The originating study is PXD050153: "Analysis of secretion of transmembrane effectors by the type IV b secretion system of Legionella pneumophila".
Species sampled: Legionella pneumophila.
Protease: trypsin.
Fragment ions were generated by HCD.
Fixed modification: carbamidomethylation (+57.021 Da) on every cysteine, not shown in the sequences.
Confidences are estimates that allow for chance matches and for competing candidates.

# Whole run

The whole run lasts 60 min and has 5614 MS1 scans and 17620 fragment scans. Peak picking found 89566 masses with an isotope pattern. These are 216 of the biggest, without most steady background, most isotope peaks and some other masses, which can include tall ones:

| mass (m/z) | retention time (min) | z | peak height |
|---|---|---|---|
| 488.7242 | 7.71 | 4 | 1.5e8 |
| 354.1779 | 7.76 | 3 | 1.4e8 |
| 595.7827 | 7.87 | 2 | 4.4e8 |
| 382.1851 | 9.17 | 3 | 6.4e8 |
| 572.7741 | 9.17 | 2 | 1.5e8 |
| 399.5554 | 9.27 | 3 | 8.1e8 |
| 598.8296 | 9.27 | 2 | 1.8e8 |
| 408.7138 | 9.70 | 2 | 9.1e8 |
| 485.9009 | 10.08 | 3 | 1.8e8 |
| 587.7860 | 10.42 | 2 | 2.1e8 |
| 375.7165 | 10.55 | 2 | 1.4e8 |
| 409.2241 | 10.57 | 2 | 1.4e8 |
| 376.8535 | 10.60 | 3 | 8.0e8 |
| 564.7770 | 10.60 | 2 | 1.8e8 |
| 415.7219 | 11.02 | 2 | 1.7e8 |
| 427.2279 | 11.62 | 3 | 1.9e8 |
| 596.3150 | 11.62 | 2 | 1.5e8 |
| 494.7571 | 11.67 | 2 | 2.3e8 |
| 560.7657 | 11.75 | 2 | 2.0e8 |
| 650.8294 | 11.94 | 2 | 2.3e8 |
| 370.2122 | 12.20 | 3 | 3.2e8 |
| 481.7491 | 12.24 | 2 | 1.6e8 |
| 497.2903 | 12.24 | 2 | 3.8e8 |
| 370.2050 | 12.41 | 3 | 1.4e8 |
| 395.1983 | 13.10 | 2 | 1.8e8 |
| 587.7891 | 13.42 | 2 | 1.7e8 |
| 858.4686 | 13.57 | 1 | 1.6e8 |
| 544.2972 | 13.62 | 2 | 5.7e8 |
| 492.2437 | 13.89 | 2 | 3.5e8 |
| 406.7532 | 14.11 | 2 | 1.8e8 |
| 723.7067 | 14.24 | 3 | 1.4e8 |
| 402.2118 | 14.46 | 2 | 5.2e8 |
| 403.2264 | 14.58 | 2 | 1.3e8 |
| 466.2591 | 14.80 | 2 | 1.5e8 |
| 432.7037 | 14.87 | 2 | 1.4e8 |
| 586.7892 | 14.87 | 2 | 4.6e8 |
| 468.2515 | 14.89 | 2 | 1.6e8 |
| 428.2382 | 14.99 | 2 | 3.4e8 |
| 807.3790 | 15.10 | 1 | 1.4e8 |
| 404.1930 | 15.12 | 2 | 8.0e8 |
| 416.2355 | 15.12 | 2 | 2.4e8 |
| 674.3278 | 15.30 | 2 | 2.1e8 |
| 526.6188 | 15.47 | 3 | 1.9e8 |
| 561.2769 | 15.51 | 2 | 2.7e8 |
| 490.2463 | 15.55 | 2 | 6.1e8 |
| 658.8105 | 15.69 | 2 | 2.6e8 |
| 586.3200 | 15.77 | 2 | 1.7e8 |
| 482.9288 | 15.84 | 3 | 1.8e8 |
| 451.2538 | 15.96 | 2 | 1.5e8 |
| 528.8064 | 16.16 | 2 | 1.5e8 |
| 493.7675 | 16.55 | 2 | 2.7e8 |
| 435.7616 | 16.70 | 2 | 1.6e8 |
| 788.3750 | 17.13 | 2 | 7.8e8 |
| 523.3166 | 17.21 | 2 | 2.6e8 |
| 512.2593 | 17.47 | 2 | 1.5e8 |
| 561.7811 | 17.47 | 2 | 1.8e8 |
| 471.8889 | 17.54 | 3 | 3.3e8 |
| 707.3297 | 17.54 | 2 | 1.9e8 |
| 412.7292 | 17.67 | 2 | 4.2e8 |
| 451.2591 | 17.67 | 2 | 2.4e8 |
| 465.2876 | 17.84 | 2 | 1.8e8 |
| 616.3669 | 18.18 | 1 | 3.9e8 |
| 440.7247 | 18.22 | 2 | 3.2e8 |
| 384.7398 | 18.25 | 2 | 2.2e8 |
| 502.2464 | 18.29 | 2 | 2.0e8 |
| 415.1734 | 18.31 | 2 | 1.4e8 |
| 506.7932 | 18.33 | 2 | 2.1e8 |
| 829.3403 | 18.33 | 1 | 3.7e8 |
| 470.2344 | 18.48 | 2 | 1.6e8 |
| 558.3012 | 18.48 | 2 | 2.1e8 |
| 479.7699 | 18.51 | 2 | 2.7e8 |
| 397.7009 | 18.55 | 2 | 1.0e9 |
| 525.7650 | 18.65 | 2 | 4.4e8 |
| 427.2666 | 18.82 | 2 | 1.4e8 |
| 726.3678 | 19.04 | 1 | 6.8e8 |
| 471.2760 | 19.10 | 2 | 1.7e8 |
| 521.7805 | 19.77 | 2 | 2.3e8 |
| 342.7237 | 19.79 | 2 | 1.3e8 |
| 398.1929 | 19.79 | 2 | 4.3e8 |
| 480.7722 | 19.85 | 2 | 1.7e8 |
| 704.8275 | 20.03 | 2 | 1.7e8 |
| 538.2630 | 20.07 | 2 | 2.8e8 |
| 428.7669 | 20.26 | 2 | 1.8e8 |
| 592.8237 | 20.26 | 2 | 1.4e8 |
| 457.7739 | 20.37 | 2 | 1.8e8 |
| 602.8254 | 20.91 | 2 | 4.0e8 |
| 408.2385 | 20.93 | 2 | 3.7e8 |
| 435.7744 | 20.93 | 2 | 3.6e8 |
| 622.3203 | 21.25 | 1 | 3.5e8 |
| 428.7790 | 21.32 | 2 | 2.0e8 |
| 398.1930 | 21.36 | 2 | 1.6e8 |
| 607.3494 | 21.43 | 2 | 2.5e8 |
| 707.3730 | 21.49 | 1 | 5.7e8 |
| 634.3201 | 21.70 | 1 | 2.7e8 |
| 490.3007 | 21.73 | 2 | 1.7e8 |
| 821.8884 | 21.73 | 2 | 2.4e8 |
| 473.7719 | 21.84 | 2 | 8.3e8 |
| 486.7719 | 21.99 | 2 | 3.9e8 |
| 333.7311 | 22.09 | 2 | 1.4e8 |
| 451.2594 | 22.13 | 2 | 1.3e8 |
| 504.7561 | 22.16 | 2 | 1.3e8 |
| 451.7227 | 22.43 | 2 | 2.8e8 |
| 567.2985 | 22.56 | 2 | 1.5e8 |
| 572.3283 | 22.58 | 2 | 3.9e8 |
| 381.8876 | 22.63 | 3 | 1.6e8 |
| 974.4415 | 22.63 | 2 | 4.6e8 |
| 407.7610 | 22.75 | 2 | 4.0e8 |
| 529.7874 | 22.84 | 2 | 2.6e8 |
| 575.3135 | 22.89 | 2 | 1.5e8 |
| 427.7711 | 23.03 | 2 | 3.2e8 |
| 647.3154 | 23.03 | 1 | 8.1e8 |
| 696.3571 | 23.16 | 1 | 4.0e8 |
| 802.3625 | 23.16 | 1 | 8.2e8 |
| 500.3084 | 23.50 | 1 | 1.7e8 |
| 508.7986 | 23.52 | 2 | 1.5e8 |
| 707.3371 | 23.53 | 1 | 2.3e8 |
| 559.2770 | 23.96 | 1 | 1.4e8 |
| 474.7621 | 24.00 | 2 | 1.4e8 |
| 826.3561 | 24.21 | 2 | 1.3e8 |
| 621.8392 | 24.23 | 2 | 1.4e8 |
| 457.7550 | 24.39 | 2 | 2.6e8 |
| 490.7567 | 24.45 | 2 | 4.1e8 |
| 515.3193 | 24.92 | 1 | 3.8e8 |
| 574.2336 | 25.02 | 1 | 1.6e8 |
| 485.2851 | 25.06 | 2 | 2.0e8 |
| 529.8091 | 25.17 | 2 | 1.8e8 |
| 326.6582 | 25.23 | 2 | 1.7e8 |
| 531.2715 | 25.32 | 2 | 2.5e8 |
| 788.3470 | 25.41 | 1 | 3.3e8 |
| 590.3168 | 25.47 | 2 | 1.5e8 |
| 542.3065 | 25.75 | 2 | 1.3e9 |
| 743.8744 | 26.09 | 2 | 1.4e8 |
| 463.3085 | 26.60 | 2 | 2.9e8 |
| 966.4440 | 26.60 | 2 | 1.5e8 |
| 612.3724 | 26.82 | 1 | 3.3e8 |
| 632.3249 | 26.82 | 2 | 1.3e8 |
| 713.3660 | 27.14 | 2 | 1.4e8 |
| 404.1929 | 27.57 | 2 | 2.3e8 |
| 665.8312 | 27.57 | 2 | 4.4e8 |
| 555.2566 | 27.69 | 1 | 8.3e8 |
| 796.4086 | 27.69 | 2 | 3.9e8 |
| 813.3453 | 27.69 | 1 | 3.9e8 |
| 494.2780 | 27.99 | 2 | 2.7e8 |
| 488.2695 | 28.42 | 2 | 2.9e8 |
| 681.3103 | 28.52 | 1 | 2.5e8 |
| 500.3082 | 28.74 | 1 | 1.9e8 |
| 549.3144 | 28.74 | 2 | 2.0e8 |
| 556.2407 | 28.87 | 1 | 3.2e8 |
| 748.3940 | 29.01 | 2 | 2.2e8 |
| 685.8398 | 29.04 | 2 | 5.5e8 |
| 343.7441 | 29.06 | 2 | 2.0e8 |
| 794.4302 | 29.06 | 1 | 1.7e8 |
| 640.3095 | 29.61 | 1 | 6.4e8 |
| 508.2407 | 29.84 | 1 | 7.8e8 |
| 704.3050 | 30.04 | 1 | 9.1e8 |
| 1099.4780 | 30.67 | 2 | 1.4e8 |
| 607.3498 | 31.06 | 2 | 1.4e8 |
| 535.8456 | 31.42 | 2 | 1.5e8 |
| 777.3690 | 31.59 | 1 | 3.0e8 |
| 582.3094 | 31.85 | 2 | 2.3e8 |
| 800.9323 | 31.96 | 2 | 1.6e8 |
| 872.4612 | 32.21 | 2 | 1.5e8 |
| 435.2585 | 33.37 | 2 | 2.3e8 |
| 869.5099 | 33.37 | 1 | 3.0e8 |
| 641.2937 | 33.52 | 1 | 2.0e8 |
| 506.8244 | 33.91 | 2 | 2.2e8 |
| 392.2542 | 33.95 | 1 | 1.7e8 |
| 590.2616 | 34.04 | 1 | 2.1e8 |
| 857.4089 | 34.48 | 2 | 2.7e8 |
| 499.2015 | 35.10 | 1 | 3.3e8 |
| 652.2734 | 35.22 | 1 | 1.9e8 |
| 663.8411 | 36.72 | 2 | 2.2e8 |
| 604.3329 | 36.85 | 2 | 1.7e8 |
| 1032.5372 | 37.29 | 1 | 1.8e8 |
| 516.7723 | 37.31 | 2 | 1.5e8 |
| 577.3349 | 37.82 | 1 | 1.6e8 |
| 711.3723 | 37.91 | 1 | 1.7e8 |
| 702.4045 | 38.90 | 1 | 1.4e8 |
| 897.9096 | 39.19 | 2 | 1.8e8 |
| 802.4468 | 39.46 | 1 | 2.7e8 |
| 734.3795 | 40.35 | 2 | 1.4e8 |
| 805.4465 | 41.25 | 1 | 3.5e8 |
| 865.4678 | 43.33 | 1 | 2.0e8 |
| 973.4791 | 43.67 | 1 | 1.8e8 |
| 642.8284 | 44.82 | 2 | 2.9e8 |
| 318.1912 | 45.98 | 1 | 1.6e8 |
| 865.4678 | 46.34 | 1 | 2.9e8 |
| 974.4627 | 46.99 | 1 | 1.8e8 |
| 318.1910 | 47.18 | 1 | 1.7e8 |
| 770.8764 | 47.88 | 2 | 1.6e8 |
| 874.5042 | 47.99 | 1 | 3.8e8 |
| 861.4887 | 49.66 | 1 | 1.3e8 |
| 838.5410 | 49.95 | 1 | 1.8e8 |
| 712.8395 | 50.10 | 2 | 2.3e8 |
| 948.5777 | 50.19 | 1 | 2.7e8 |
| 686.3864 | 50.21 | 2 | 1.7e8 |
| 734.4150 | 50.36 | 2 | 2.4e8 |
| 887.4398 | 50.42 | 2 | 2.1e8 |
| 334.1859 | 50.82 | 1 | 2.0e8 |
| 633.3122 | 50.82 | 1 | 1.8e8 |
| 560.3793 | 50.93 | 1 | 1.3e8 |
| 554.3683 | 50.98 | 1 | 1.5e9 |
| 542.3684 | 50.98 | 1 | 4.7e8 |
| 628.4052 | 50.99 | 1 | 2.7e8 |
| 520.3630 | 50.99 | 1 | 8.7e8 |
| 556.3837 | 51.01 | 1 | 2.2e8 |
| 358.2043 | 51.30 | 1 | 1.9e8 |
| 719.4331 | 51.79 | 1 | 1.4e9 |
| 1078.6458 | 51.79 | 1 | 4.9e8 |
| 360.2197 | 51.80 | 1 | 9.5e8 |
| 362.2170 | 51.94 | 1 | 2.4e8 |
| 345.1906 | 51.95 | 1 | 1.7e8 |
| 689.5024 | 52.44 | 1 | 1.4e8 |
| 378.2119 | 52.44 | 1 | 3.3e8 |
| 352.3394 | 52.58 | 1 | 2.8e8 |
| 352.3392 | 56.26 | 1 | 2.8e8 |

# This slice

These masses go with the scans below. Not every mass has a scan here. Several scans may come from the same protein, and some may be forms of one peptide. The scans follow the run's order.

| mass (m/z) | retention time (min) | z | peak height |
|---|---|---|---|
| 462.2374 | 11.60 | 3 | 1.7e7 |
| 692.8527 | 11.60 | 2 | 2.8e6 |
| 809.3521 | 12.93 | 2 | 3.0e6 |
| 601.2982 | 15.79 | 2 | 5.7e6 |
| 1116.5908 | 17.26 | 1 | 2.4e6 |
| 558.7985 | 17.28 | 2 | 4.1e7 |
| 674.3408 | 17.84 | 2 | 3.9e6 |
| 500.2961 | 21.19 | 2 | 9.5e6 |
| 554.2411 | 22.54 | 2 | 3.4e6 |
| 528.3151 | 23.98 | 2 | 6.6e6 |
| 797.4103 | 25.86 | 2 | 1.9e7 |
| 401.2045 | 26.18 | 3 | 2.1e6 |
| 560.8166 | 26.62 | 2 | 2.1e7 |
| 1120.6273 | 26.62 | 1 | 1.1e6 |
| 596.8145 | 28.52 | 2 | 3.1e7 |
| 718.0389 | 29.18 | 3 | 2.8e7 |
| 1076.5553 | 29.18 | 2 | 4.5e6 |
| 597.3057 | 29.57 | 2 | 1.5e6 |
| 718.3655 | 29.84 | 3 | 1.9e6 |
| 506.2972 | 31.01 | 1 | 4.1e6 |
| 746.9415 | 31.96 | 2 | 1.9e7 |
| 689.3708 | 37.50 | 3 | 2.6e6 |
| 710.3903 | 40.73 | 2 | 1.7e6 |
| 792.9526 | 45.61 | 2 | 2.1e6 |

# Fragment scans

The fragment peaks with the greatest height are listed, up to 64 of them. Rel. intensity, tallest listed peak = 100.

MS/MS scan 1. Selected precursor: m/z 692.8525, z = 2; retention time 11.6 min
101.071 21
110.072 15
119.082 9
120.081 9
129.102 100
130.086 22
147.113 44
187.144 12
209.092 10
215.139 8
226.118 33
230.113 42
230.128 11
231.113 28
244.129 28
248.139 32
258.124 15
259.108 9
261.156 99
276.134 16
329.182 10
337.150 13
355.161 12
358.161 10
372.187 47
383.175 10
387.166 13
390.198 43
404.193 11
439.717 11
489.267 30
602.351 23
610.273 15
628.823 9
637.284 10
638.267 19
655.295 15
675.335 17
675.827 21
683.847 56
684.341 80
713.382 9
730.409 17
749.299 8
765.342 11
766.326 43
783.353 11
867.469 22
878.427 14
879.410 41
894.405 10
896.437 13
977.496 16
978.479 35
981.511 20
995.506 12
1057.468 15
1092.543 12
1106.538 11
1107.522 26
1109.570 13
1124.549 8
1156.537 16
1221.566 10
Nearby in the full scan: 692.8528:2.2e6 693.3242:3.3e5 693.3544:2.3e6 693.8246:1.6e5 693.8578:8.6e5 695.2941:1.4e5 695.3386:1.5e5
Candidates:
1) QFQNHQLVENK 99%
Peak assignments:
101.071: a1+
110.072: imm. H
120.081: imm. F
129.102: y1-H2O+
130.086: y1-NH3+
147.113: y1+
244.129: y2-NH3+
248.139: a2+
258.124: b2-H2O+
259.108: b2-NH3+
261.156: y2+
276.134: b2+
372.187: y3-H2O+
383.175: b6-H2O++
387.166: b3-NH3+
390.198: y3+
404.193: b3+
439.717: b7-H2O++
489.267: y4+
602.351: y5+
628.823: y10++
637.284: b5-H2O+
638.267: b5-NH3+
655.295: b5+
683.847: parent-H2O++
684.341: parent-NH3++
713.382: y6-NH3+
730.409: y6+
765.342: b6-H2O+
766.326: b6-NH3+
783.353: b6+
867.469: y7+
878.427: b7-H2O+
879.410: b7-NH3+
896.437: b7+
977.496: b8-H2O+
978.479: b8-NH3+
981.511: y8+
995.506: b8+
1092.543: y9-NH3+
1106.538: b9-H2O+
1107.522: b9-NH3+
1109.570: y9+
1124.549: b9+
1221.566: b10-NH3+

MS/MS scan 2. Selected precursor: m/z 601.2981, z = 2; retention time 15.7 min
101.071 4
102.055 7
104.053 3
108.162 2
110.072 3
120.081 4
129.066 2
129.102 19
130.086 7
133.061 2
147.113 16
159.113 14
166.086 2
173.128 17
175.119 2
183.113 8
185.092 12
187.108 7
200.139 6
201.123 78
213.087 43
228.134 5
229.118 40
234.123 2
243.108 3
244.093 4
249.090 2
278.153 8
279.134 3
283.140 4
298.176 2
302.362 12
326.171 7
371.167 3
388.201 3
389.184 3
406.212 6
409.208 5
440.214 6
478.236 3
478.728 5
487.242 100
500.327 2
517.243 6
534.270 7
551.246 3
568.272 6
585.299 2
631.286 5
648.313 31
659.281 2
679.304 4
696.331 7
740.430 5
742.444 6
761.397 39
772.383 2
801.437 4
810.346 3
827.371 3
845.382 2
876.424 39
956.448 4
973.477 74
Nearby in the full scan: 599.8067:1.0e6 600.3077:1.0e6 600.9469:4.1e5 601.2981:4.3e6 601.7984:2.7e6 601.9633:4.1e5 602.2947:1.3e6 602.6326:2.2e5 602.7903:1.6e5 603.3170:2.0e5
Candidates:
1) VEPDINQQMK 99%
Peak assignments:
101.071: imm. Q
102.055: imm. E
104.053: imm. M
129.102: y1-H2O+
130.086: y1-NH3+
147.113: y1+
185.092: int PD-CO
200.139: int IN-CO
201.123: a2+
213.087: int PD
228.134: int IN
229.118: b2+
243.108: int NQ
278.153: y2+
298.176: a3+
326.171: b3+
371.167: int NQQ
388.201: y3-H2O+
389.184: y3-NH3+
406.212: y3+
440.214: int PDIN
478.236: y8-H2O++
478.728: y8-NH3++
487.242: y8++
517.243: y4-NH3+
534.270: y4+
568.272: int PDINQ
631.286: y5-NH3+
648.313: y5+
696.331: int PDINQQ
761.397: y6+
876.424: y7+
956.448: y8-NH3+
973.477: y8+

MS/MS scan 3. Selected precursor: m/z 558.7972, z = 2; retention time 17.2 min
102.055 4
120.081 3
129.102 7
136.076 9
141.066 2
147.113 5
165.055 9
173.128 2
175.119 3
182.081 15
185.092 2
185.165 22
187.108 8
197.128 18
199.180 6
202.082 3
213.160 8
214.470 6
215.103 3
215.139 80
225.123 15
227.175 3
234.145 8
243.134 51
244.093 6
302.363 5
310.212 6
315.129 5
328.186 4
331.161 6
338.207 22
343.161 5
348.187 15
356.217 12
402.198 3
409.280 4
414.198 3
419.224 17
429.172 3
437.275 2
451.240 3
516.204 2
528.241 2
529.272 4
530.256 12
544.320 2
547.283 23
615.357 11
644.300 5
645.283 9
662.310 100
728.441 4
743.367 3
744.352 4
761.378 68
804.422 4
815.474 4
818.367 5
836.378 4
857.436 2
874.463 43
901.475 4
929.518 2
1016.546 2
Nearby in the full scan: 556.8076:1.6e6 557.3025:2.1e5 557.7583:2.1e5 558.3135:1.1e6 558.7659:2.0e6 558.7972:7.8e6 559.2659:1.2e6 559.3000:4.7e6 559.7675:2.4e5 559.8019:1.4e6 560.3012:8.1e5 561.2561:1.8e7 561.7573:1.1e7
Candidates:
1) ELLVDQANSK 99%
Peak assignments:
102.055: a1+
129.102: y1-H2O+
147.113: y1+
185.165: int LV-CO
187.108: int VD-CO
199.180: int LL-CO
202.082: int NS
213.160: int LV
215.103: int VD
215.139: a2+
225.123: b2-H2O+
227.175: int LL
234.145: y2+
243.134: b2+
244.093: int DQ
315.129: int DQA
328.186: int LVD
331.161: y3-NH3+
338.207: b3-H2O+
343.161: int VDQ
348.187: y3+
356.217: b3+
402.198: y4-NH3+
414.198: int VDQA
419.224: y4+
429.172: int DQAN
437.275: b4-H2O+
529.272: y5-H2O+
530.256: y5-NH3+
547.283: y5+
644.300: y6-H2O+
645.283: y6-NH3+
662.310: y6+
743.367: y7-H2O+
744.352: y7-NH3+
761.378: y7+
857.436: y8-NH3+
874.463: y8+

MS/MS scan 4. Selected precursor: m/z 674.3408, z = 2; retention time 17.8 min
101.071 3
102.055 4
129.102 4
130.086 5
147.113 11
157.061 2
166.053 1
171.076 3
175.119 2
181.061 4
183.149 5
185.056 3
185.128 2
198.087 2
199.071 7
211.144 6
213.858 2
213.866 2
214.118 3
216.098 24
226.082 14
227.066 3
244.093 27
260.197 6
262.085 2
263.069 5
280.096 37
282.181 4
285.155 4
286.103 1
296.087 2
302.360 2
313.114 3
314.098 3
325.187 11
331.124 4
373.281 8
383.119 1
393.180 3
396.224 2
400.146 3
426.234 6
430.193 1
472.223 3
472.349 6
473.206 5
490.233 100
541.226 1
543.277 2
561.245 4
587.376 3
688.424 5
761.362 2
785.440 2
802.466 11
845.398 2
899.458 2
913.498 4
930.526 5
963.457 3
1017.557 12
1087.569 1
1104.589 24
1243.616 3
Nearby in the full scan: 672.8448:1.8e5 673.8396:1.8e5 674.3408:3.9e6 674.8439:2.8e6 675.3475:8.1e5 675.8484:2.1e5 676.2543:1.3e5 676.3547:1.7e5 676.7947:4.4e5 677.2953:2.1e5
Candidates:
1) NESSQNTDVLIK 99%
Peak assignments:
101.071: imm. Q
102.055: imm. E
129.102: y1-H2O+
130.086: y1-NH3+
147.113: y1+
216.098: a2+
226.082: b2-H2O+
227.066: b2-NH3+
244.093: b2+
260.197: y2+
313.114: b3-H2O+
314.098: b3-NH3+
331.124: b3+
373.281: y3+
400.146: b4-H2O+
430.193: int NTDV
472.349: y4+
587.376: y5+
688.424: y6+
785.440: y7-NH3+
802.466: y7+
913.498: y8-NH3+
930.526: y8+
1017.557: y9+
1087.569: y10-NH3+
1104.589: y10+

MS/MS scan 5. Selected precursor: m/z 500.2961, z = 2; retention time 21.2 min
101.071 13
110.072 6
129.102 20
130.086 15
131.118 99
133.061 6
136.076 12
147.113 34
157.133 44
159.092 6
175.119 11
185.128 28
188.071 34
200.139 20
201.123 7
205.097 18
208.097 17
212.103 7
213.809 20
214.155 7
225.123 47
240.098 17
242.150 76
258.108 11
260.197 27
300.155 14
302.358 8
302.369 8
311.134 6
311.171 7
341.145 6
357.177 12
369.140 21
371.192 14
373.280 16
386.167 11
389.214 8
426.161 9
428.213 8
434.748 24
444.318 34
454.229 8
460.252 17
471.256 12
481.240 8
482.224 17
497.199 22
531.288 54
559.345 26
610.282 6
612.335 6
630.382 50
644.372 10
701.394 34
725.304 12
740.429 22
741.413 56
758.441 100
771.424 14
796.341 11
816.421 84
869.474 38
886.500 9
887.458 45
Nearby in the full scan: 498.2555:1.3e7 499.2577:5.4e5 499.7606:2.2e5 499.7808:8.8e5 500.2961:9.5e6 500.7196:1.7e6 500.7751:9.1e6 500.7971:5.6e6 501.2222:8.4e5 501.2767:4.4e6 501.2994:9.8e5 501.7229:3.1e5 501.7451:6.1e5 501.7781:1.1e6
Candidates:
1) LQQADALLK 99%
Peak assignments:
101.071: imm. Q
129.102: y1-H2O+
130.086: y1-NH3+
147.113: y1+
214.155: a2+
225.123: b2-NH3+
242.150: b2+
258.108: int ADA
260.197: y2+
300.155: int DAL
371.192: int ADAL
373.280: y3+
386.167: int QADA
434.748: y8-H2O++
444.318: y4+
559.345: y5+
610.282: b6-NH3+
630.382: y6+
740.429: y7-H2O+
741.413: y7-NH3+
758.441: y7+
869.474: y8-NH3+
886.500: y8+

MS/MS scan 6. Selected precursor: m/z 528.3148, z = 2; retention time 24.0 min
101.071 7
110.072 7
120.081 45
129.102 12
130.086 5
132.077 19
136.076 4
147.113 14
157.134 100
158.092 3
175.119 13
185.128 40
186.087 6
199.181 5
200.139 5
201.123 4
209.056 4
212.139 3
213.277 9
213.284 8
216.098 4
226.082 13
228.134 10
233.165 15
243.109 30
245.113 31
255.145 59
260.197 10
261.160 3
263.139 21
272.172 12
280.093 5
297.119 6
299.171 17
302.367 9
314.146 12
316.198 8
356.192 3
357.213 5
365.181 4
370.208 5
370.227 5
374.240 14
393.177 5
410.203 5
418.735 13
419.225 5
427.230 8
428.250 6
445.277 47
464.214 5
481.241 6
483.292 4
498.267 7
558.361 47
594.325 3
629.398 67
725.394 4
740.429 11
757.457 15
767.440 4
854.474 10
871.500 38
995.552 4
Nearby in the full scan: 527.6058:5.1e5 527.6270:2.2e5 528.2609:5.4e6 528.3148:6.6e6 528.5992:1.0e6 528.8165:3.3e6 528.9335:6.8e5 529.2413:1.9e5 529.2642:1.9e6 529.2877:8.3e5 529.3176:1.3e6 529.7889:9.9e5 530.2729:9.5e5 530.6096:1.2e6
Candidates:
1) ALNQAIANLK 99%
Peak assignments:
101.071: imm. Q
129.102: y1-H2O+
130.086: y1-NH3+
147.113: y1+
157.134: a2+
158.092: int AN-CO
185.128: b2+
186.087: int AN
200.139: int LN-CO
228.134: int LN
243.109: int NQ
260.197: y2+
299.171: b3+
314.146: int NQA
356.192: int LNQ
357.213: y3-NH3+
370.208: int AIAN
374.240: y3+
410.203: b4-NH3+
427.230: b4+
428.250: y4-NH3+
445.277: y4+
481.241: b5-NH3+
498.267: b5+
558.361: y5+
594.325: b6-NH3+
629.398: y6+
740.429: y7-NH3+
757.457: y7+
854.474: y8-NH3+
871.500: y8+

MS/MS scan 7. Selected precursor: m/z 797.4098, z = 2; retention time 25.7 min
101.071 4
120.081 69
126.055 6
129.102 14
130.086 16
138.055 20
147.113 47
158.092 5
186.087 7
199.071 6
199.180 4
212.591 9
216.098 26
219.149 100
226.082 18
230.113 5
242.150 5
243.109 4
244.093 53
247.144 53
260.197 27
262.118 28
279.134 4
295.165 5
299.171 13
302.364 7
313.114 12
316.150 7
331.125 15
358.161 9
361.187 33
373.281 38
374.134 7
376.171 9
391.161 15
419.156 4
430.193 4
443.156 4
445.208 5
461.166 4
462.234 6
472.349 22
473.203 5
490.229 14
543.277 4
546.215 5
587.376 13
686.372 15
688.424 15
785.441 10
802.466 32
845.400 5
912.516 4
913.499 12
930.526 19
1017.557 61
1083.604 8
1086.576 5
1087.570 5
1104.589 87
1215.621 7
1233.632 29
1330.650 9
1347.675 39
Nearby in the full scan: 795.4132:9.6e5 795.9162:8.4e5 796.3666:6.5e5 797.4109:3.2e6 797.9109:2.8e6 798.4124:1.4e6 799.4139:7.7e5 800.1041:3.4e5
Compared with scan 4, this peptide measures about 246.14 Da heavier. Recurring here: scan 4's y3+, y4+, y5+, y6+, y7+, y8+, y9+ and y10+. Shifted by that mass: that scan's b2+ to 490.229 (b4+ here).
Candidates:
1) VFNESSQNTDVLIK 99%
Peak assignments:
101.071: imm. Q
120.081: imm. F
129.102: y1-H2O+
130.086: y1-NH3+
147.113: y1+
216.098: int SQ
219.149: a2+
226.082: int NE-H2O
243.109: int QN
244.093: int NE
247.144: b2+
260.197: y2+
262.118: int FN
313.114: int NES-H2O
316.150: int TDV
331.125: int NES
361.187: b3+
373.281: y3+
391.161: int FNE
430.193: int NTDV
462.234: a4+
472.349: y4+
473.203: b4-NH3+
490.229: b4+
587.376: y5+
688.424: y6+
785.441: y7-NH3+
802.466: y7+
912.516: y8-H2O+
913.499: y8-NH3+
930.526: y8+
1017.557: y9+
1086.576: y10-H2O+
1087.570: y10-NH3+
1104.589: y10+
1215.621: y11-H2O+
1233.632: y11+
1330.650: y12-NH3+
1347.675: y12+

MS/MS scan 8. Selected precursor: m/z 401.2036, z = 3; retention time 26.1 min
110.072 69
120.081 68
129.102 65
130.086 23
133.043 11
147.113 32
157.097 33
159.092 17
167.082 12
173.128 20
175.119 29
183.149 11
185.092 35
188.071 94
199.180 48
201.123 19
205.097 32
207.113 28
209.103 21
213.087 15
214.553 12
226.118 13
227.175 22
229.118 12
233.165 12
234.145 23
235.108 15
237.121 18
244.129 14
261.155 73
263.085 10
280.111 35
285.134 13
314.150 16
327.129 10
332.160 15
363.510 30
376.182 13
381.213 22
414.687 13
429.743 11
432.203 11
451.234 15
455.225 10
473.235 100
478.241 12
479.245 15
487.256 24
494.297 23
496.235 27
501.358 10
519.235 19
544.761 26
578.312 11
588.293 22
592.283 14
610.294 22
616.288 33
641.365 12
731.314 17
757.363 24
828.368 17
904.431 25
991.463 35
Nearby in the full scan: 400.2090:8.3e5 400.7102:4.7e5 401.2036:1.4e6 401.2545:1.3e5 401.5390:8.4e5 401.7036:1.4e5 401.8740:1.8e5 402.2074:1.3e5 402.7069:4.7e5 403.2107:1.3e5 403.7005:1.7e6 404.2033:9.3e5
Candidates:
1) IPSFFHPDNK 99%
Peak assignments:
110.072: imm. H
120.081: imm. F
129.102: y1-H2O+
130.086: y1-NH3+
147.113: y1+
183.149: a2+
237.121: y4++
244.129: y2-NH3+
261.155: y2+
314.150: int PSF-H2O
327.129: int PDN
332.160: int PSF
363.510: y9+++
376.182: y3+
432.203: int FFH
455.225: y4-H2O+
473.235: y4+
496.235: y8++
519.235: int SFFH
544.761: y9++
592.283: y5-H2O+
610.294: y5+
616.288: int PSFFH
757.363: y6+
904.431: y7+
991.463: y8+

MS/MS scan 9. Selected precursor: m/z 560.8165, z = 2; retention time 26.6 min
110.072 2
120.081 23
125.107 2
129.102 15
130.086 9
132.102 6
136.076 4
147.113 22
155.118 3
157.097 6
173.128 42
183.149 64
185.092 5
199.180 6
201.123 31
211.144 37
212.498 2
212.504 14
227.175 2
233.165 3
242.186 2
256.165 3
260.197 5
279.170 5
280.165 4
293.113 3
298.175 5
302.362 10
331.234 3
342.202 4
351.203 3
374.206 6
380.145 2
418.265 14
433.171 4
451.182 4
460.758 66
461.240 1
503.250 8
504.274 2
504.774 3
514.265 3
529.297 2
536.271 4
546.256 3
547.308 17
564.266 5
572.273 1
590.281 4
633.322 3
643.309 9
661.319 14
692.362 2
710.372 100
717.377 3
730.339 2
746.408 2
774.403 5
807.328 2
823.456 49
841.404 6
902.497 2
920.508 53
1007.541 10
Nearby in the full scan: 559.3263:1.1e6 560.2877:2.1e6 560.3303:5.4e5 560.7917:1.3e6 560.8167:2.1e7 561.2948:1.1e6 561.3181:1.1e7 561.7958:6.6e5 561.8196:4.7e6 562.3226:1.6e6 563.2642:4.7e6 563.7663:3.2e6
Candidates:
1) ISPLYESAIK 99%
Peak assignments:
129.102: y1-H2O+
130.086: y1-NH3+
136.076: imm. Y
147.113: y1+
157.097: int SP-CO
173.128: a2+
183.149: int PL-CO
185.092: int SP
201.123: b2+
211.144: int PL
242.186: y2-H2O+
260.197: y2+
280.165: b3-H2O+
293.113: int YE
298.175: b3+
331.234: y3+
374.206: int PLY
380.145: int YES
418.265: y4+
451.182: int YESA
460.758: y8++
461.240: int SPLY
503.250: int PLYE
504.274: y9++
504.774: y9++ 13C
529.297: y5-H2O+
547.308: y5+
590.281: int PLYES
661.319: int PLYESA
692.362: y6-H2O+
710.372: y6+
823.456: y7+
902.497: y8-H2O+
920.508: y8+
1007.541: y9+

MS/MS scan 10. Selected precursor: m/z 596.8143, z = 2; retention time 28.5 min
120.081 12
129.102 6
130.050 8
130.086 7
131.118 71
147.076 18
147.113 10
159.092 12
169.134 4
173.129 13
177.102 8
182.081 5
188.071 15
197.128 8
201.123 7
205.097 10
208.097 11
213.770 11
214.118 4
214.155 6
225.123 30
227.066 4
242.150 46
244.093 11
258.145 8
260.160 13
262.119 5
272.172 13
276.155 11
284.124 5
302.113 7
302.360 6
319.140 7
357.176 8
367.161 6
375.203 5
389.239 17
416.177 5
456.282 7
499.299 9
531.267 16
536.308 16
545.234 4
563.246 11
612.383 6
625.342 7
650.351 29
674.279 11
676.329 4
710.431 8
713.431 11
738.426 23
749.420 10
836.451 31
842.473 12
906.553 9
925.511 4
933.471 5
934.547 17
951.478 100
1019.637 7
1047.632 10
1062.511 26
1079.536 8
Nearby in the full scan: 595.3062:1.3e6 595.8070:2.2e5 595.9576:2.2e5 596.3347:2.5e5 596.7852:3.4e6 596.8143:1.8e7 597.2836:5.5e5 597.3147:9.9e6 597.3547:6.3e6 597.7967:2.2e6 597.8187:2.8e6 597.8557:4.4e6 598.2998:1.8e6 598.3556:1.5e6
Candidates:
1) LQDSVNFLEK 99%
Peak assignments:
120.081: imm. F
129.102: y1-H2O+
130.086: y1-NH3+
147.113: y1+
214.118: int VN
214.155: a2+
225.123: b2-NH3+
242.150: b2+
244.093: int QD
258.145: y2-H2O+
262.119: int NF
276.155: y2+
357.176: b3+
375.203: int NFL
389.239: y3+
416.177: int DSVN
531.267: y9-H2O++
536.308: y4+
650.351: y5+
749.420: y6+
836.451: y7+
933.471: y8-H2O+
951.478: y8+
1062.511: y9-NH3+
1079.536: y9+

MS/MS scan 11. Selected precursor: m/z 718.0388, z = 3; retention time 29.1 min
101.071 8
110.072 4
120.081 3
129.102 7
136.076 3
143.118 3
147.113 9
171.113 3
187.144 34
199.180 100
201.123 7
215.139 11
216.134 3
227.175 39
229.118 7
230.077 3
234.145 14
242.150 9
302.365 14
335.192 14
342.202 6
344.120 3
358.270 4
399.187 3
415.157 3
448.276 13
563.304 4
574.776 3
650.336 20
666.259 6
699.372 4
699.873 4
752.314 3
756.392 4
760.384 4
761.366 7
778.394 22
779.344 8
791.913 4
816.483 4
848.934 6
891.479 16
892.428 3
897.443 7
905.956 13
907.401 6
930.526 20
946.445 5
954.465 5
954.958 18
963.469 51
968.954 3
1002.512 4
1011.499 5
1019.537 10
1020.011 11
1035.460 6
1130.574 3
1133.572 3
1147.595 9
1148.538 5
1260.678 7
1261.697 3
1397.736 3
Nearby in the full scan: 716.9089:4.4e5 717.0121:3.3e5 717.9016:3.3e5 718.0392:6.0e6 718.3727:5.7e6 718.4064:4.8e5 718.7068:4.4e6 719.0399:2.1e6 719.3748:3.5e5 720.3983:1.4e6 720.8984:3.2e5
Candidates:
1) LLDNNANHLQQIQSDLTSK 99%
Peak assignments:
101.071: imm. Q
110.072: imm. H
129.102: y1-H2O+
147.113: y1+
187.144: int LT-CO
199.180: a2+
201.123: int LD-CO
215.139: int LT
216.134: y2-H2O+
227.175: b2+
229.118: int LD
230.077: int DN
234.145: y2+
242.150: int LQ
335.192: y3+
342.202: b3+
344.120: int DNN
415.157: int DNNA
448.276: y4+
563.304: y5+
650.336: y6+
699.372: y12++
699.873: y12++ 13C
756.392: y13++
760.384: y7-H2O+
761.366: y7-NH3+
778.394: y7+
791.913: y14++
848.934: y15++
891.479: y8+
892.428: b8+
897.443: y16-NH3++
905.956: y16++
954.465: y17-H2O++
954.958: y17-NH3++
963.469: y17++
1002.512: y9-NH3+
1011.499: y18-NH3++
1019.537: y9+
1020.011: y18++
1130.574: y10-NH3+
1133.572: b10+
1147.595: y10+
1260.678: y11+
1397.736: y12+

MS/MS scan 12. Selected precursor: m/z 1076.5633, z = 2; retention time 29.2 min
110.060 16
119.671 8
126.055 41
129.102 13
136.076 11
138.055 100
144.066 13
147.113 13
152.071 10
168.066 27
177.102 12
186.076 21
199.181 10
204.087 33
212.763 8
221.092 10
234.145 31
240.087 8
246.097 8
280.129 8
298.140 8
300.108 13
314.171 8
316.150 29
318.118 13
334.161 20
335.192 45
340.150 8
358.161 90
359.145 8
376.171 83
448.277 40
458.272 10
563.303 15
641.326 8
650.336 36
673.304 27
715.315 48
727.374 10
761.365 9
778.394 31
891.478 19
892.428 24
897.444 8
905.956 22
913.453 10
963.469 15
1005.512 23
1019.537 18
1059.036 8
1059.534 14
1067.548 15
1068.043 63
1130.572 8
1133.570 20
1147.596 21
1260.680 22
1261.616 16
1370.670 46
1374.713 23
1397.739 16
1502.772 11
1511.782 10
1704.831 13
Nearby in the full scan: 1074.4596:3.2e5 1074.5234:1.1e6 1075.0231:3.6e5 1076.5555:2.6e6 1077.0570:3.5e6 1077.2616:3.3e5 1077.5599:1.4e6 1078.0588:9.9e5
Same neutral mass as scan 11, at another charge and at about the same time. Shared peaks include scan 11's y7+, y8+, y9+, y10+, y11+, y12+, y16++ and y17++.
Candidates:
1) LLDNNANHLQQIQSDLTSK 90%
Peak assignments:
129.102: y1-H2O+
147.113: y1+
199.181: a2+
234.145: y2+
298.140: int SDL-H2O
316.150: int SDL
335.192: y3+
448.277: y4+
563.303: y5+
641.326: b6+
650.336: y6+
761.365: y7-NH3+
778.394: y7+
891.478: y8+
892.428: b8+
897.444: y16-NH3++
905.956: y16++
963.469: y17++
1005.512: b9+
1019.537: y9+
1067.548: parent-H2O++
1068.043: parent-NH3++
1130.572: y10-NH3+
1133.570: b10+
1147.596: y10+
1260.680: y11+
1374.713: b12+
1397.739: y12+
1502.772: b13+
1511.782: y13+
1704.831: b15+

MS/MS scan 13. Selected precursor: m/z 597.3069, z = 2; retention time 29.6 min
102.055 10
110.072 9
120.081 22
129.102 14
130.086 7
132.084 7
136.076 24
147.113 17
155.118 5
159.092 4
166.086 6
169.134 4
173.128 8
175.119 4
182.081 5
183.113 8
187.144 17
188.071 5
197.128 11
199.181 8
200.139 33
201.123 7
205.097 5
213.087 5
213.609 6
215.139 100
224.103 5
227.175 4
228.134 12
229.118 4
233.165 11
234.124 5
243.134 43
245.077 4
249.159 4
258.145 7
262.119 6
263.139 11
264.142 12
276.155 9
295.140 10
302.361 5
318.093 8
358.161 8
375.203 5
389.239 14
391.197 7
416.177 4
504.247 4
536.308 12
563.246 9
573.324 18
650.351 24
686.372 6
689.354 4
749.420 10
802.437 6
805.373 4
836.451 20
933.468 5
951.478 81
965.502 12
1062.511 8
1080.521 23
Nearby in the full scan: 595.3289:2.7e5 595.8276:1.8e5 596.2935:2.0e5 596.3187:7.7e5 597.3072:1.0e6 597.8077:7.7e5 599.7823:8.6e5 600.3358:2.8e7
Against scan 10, the neutral mass is about 0.99 Da heavier. The peaks in common include scan 10's y1+, y2+, y3+, y4+, y5+, y6+, y7+ and y8+. Moved by the same mass: scan 10's b2+ to 243.134, b3+ to 358.161, y9+ to 1080.521.
Candidates:
1) LQ[Deamidated]DSVNFLEK 99%
Peak assignments:
102.055: imm. E
120.081: imm. F
129.102: y1-H2O+
130.086: y1-NH3+
147.113: y1+
215.139: a2+
234.124: int NF-CO
243.134: b2+
245.077: int Q[Deamidated]D
258.145: y2-H2O+
262.119: int NF
276.155: y2+
358.161: b3+
375.203: int NFL
389.239: y3+
416.177: int DSVN
504.247: int NFLE
536.308: y4+
650.351: y5+
749.420: y6+
805.373: b7+
836.451: y7+
933.468: y8-H2O+
951.478: y8+
1062.511: y9-H2O+
1080.521: y9+

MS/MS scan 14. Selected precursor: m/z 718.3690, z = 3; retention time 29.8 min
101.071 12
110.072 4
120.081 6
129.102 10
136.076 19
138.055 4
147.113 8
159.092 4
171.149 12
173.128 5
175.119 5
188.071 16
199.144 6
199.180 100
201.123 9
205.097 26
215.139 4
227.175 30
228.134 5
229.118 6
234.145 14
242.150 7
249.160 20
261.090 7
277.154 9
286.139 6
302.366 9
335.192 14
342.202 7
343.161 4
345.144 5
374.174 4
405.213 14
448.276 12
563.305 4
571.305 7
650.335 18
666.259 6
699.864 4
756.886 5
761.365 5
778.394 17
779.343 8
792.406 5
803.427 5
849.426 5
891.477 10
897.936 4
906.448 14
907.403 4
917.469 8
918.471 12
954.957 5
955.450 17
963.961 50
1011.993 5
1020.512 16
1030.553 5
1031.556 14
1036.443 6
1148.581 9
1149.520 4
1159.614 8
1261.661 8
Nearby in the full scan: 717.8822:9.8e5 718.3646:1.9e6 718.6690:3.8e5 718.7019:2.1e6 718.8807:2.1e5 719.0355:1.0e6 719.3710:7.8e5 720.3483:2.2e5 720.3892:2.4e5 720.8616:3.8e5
Relative to scan 12, the neutral mass is about 0.97 Da heavier. Shared peaks include that scan's y1+, y2+, y3+, y4+, y5+, y6+, y7+ and y8+. Shifted by that mass, divided by the ion's charge: that scan's y9+ to 1020.512, y10+ to 1148.581, y11+ to 1261.661, y16++ to 906.448, y17++ to 963.961.
Candidates:
1) LLDNNANHLQQ[Deamidated]IQSDLTSK 75%
2) LLDNNANHLQ[Deamidated]QIQSDLTSK 20%
The doubt is over which residue is modified.
Peak assignments for the first candidate:
101.071: imm. Q
110.072: imm. H
129.102: y1-H2O+
147.113: y1+
199.180: a2+
201.123: int LD-CO
215.139: int LT
227.175: b2+
229.118: int LD
234.145: y2+
242.150: int LQ
335.192: y3+
342.202: b3+
343.161: int LDN
448.276: y4+
563.305: y5+
650.335: y6+
699.864: y12++
756.886: y13++
761.365: y7-NH3+
778.394: y7+
792.406: y14++
849.426: y15++
891.477: y8+
897.936: y16-NH3++
906.448: y16++
954.957: y17-H2O++
955.450: y17-NH3++
963.961: y17++
1011.993: y18-NH3++
1020.512: y9+
1148.581: y10+
1261.661: y11+

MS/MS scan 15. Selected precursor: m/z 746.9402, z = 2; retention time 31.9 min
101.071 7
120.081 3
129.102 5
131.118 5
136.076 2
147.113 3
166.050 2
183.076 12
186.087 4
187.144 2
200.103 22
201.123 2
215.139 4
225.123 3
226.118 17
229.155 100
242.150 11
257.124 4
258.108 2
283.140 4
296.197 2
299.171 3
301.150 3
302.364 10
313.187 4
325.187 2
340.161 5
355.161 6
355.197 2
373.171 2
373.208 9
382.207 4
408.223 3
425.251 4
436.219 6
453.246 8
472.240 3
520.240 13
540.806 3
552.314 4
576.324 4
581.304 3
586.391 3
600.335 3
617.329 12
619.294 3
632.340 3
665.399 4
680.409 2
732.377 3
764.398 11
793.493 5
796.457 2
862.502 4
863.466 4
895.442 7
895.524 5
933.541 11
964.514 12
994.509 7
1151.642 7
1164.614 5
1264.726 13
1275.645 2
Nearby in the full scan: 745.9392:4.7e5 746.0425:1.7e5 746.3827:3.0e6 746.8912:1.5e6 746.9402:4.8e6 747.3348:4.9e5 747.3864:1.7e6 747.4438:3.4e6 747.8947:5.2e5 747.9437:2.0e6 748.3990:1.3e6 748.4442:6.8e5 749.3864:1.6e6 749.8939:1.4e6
Candidates:
1) LTQEKPVVGQAIPL 99%
Peak assignments:
101.071: imm. Q
187.144: a2+
215.139: b2+
229.155: y2+
257.124: int GQA
296.197: int PVV
313.187: int QAI
325.187: b3-H2O+
355.197: int EKP
472.240: b4+
540.806: b10++
552.314: int PVVGQA
576.324: b11++
600.335: b5+
796.457: b7+
895.524: b8+
1151.642: b11+
1264.726: b12+

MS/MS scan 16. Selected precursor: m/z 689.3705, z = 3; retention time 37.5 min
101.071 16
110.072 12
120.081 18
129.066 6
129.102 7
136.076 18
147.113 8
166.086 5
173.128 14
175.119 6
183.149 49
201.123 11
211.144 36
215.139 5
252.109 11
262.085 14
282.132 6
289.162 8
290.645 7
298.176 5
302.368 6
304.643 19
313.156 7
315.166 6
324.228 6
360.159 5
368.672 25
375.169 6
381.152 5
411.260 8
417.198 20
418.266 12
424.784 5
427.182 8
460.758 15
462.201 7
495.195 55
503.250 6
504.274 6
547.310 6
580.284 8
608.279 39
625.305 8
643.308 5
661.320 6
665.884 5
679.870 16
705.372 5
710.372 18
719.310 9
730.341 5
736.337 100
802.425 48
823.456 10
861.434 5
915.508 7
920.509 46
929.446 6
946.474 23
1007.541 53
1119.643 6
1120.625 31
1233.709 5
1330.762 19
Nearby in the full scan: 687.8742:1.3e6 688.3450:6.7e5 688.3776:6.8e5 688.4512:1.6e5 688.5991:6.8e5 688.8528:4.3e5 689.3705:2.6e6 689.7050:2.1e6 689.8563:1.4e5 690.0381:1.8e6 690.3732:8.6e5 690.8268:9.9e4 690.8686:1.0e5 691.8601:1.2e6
Relative to scan 9, the neutral mass is about 945.47 Da heavier. The peaks in common include scan 9's y4+, y5+, y6+, y7+, y8+, y8++, y9+ and y9++.
Candidates:
1) HNENIQPLISPLYESAIK 99%
Peak assignments:
101.071: imm. Q
110.072: imm. H
129.102: y1-H2O+
136.076: imm. Y
147.113: y1+
183.149: int PL-CO
201.123: y4-NH3++
211.144: int PL
252.109: b2+
298.176: int ISP
304.643: b5++
324.228: int PLI
360.159: b6-NH3++
368.672: b6++
381.152: b3+
411.260: int PLIS
417.198: b7++
418.266: y4+
460.758: y8++
495.195: b4+
503.250: int PLYE
504.274: y9++
547.310: y5+
580.284: a5+
608.279: b5+
661.320: int PLYESA
665.884: y12++
710.372: y6+
719.310: b6-NH3+
736.337: b6+
823.456: y7+
920.509: y8+
929.446: b8-NH3+
946.474: b8+
1007.541: y9+
1120.625: y10+
1233.709: y11+
1330.762: y12+

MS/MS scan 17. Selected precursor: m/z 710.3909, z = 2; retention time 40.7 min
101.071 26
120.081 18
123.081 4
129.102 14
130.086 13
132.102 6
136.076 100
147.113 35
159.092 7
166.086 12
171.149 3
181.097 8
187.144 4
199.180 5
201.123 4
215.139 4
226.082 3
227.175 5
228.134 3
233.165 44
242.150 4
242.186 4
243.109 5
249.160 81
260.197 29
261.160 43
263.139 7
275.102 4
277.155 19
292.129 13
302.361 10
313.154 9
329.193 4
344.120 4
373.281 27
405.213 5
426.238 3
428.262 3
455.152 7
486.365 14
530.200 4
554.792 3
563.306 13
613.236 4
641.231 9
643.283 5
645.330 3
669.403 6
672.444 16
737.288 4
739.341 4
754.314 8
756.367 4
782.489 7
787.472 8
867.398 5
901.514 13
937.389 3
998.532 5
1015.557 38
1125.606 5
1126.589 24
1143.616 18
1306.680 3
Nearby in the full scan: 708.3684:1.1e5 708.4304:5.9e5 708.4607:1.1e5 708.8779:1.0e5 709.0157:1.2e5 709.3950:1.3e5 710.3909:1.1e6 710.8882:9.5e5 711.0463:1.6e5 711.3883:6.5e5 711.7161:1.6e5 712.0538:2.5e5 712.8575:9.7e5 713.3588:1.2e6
Candidates:
1) LYQNNDWLLLK 90%
Peak assignments:
101.071: imm. Q
129.102: y1-H2O+
130.086: y1-NH3+
136.076: imm. Y
147.113: y1+
159.092: imm. W
199.180: int LL-CO
227.175: int LL
242.186: y2-H2O+
243.109: int QN
249.160: a2+
260.197: y2+
277.155: b2+
292.129: int YQ
344.120: int NND
373.281: y3+
405.213: b3+
486.365: y4+
530.200: int NNDW
563.306: y9-H2O++
645.330: y10-NH3++
672.444: y5+
787.472: y6+
901.514: y7+
998.532: y8-NH3+
1015.557: y8+
1125.606: y9-H2O+
1126.589: y9-NH3+
1143.616: y9+
1306.680: y10+

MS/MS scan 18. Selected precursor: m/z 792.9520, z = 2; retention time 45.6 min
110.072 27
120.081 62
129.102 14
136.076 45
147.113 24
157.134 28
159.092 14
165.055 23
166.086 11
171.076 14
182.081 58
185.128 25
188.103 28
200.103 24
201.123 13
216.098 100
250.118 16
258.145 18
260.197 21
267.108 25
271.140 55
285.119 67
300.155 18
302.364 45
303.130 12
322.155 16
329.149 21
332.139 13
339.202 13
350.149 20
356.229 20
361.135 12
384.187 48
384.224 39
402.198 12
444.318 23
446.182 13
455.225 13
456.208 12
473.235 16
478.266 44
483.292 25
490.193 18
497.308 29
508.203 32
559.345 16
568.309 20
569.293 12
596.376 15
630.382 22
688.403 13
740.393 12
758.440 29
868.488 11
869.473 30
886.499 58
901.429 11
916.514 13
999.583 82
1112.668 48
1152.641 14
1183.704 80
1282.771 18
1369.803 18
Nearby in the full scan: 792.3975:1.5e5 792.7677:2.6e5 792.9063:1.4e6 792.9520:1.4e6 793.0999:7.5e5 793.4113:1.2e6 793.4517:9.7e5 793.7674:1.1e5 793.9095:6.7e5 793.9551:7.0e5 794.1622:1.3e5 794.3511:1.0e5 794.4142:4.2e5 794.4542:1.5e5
Relative to scan 5, the neutral mass is about 585.31 Da heavier. The peaks in common include that scan's y1+, y2+, y4+, y5+, y6+, y7+ and y8+.
Candidates:
1) NTSVALLQQADALLK 99%
Peak assignments:
129.102: y1-H2O+
147.113: y1+
157.134: int AL-CO
185.128: int AL
188.103: a2+
200.103: int QA
216.098: b2+
258.145: int SVA
260.197: y2+
285.119: b3-H2O+
300.155: int DAL
303.130: b3+
384.187: b4-H2O+
402.198: b4+
444.318: y4+
455.225: b5-H2O+
456.208: b5-NH3+
473.235: b5+
483.292: int LLQQ
559.345: y5+
568.309: b6-H2O+
569.293: b6-NH3+
630.382: y6+
758.440: y7+
868.488: y8-H2O+
869.473: y8-NH3+
886.499: y8+
999.583: y9+
1112.668: y10+
1183.704: y11+
1282.771: y12+
1369.803: y13+

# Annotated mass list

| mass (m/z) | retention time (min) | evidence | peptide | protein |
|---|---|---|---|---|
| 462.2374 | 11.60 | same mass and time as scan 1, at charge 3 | QFQNHQLVENK | Uroporphyrinogen-III C-methyltransferase (A0AAN5PH27) |
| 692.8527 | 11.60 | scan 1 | QFQNHQLVENK | Uroporphyrinogen-III C-methyltransferase (A0AAN5PH27) |
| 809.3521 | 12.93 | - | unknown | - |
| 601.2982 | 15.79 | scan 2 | VEPDINQQMK | Uroporphyrinogen-III C-methyltransferase (A0AAN5PH27) |
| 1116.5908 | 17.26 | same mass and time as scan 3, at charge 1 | ELLVDQANSK | Uroporphyrinogen-III C-methyltransferase (A0AAN5PH27) |
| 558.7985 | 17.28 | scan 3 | ELLVDQANSK | Uroporphyrinogen-III C-methyltransferase (A0AAN5PH27) |
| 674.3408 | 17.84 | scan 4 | NESSQNTDVLIK | Uroporphyrinogen-III C-methyltransferase (A0AAN5PH27) |
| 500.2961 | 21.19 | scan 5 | LQQADALLK | Uroporphyrinogen-III C-methyltransferase (A0AAN5PH27) |
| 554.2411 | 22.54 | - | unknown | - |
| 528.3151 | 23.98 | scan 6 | ALNQAIANLK | Uroporphyrinogen-III C-methyltransferase (A0AAN5PH27) |
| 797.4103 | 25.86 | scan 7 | VFNESSQNTDVLIK | Uroporphyrinogen-III C-methyltransferase (A0AAN5PH27) |
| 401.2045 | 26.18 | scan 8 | IPSFFHPDNK | Lpg1106 family Dot/Icm T4SS effector (A0AAN5T2B1) |
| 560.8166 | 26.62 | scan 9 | ISPLYESAIK | Uroporphyrinogen-III C-methyltransferase (A0AAN5PH27) |
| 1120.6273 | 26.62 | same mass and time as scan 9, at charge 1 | ISPLYESAIK | Uroporphyrinogen-III C-methyltransferase (A0AAN5PH27) |
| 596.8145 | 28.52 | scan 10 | LQDSVNFLEK | Uroporphyrinogen-III C-methyltransferase (A0AAN5PH27) |
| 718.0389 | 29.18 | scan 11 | LLDNNANHLQQIQSDLTSK | Uroporphyrinogen-III C-methyltransferase (A0AAN5PH27) |
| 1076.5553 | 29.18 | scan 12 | LLDNNANHLQQIQSDLTSK | Uroporphyrinogen-III C-methyltransferase (A0AAN5PH27) |
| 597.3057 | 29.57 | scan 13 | LQ[Deamidated]DSVNFLEK | Uroporphyrinogen-III C-methyltransferase (A0AAN5PH27) |
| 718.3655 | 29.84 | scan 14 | LLDNNANHLQQ[Deamidated]IQSDLTSK (site uncertain) | Uroporphyrinogen-III C-methyltransferase (A0AAN5PH27) |
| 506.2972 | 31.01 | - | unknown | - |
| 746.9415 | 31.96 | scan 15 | LTQEKPVVGQAIPL | Uroporphyrinogen-III C-methyltransferase (A0AAN5PH27) |
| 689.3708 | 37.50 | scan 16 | HNENIQPLISPLYESAIK | Uroporphyrinogen-III C-methyltransferase (A0AAN5PH27) |
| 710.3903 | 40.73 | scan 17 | LYQNNDWLLLK | Uroporphyrinogen-III C-methyltransferase (A0AAN5PH27) |
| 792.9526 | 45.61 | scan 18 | NTSVALLQQADALLK | Uroporphyrinogen-III C-methyltransferase (A0AAN5PH27) |

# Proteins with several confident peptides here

- Scans 1, 2, 3, 4, 5, 6, 7, 9, 10, 11, 12, 13, 14, 15, 16, 17 and 18: 14 peptides of Uroporphyrinogen-III C-methyltransferase (JBJ86_01185, A0AAN5PH27). These scans cover residues 20-29, 65-75, 94-112, 128-138, 157-171, 247-256, 263-280, 305-314, 316-329, 339-352 and 361-370 of its 374 residues.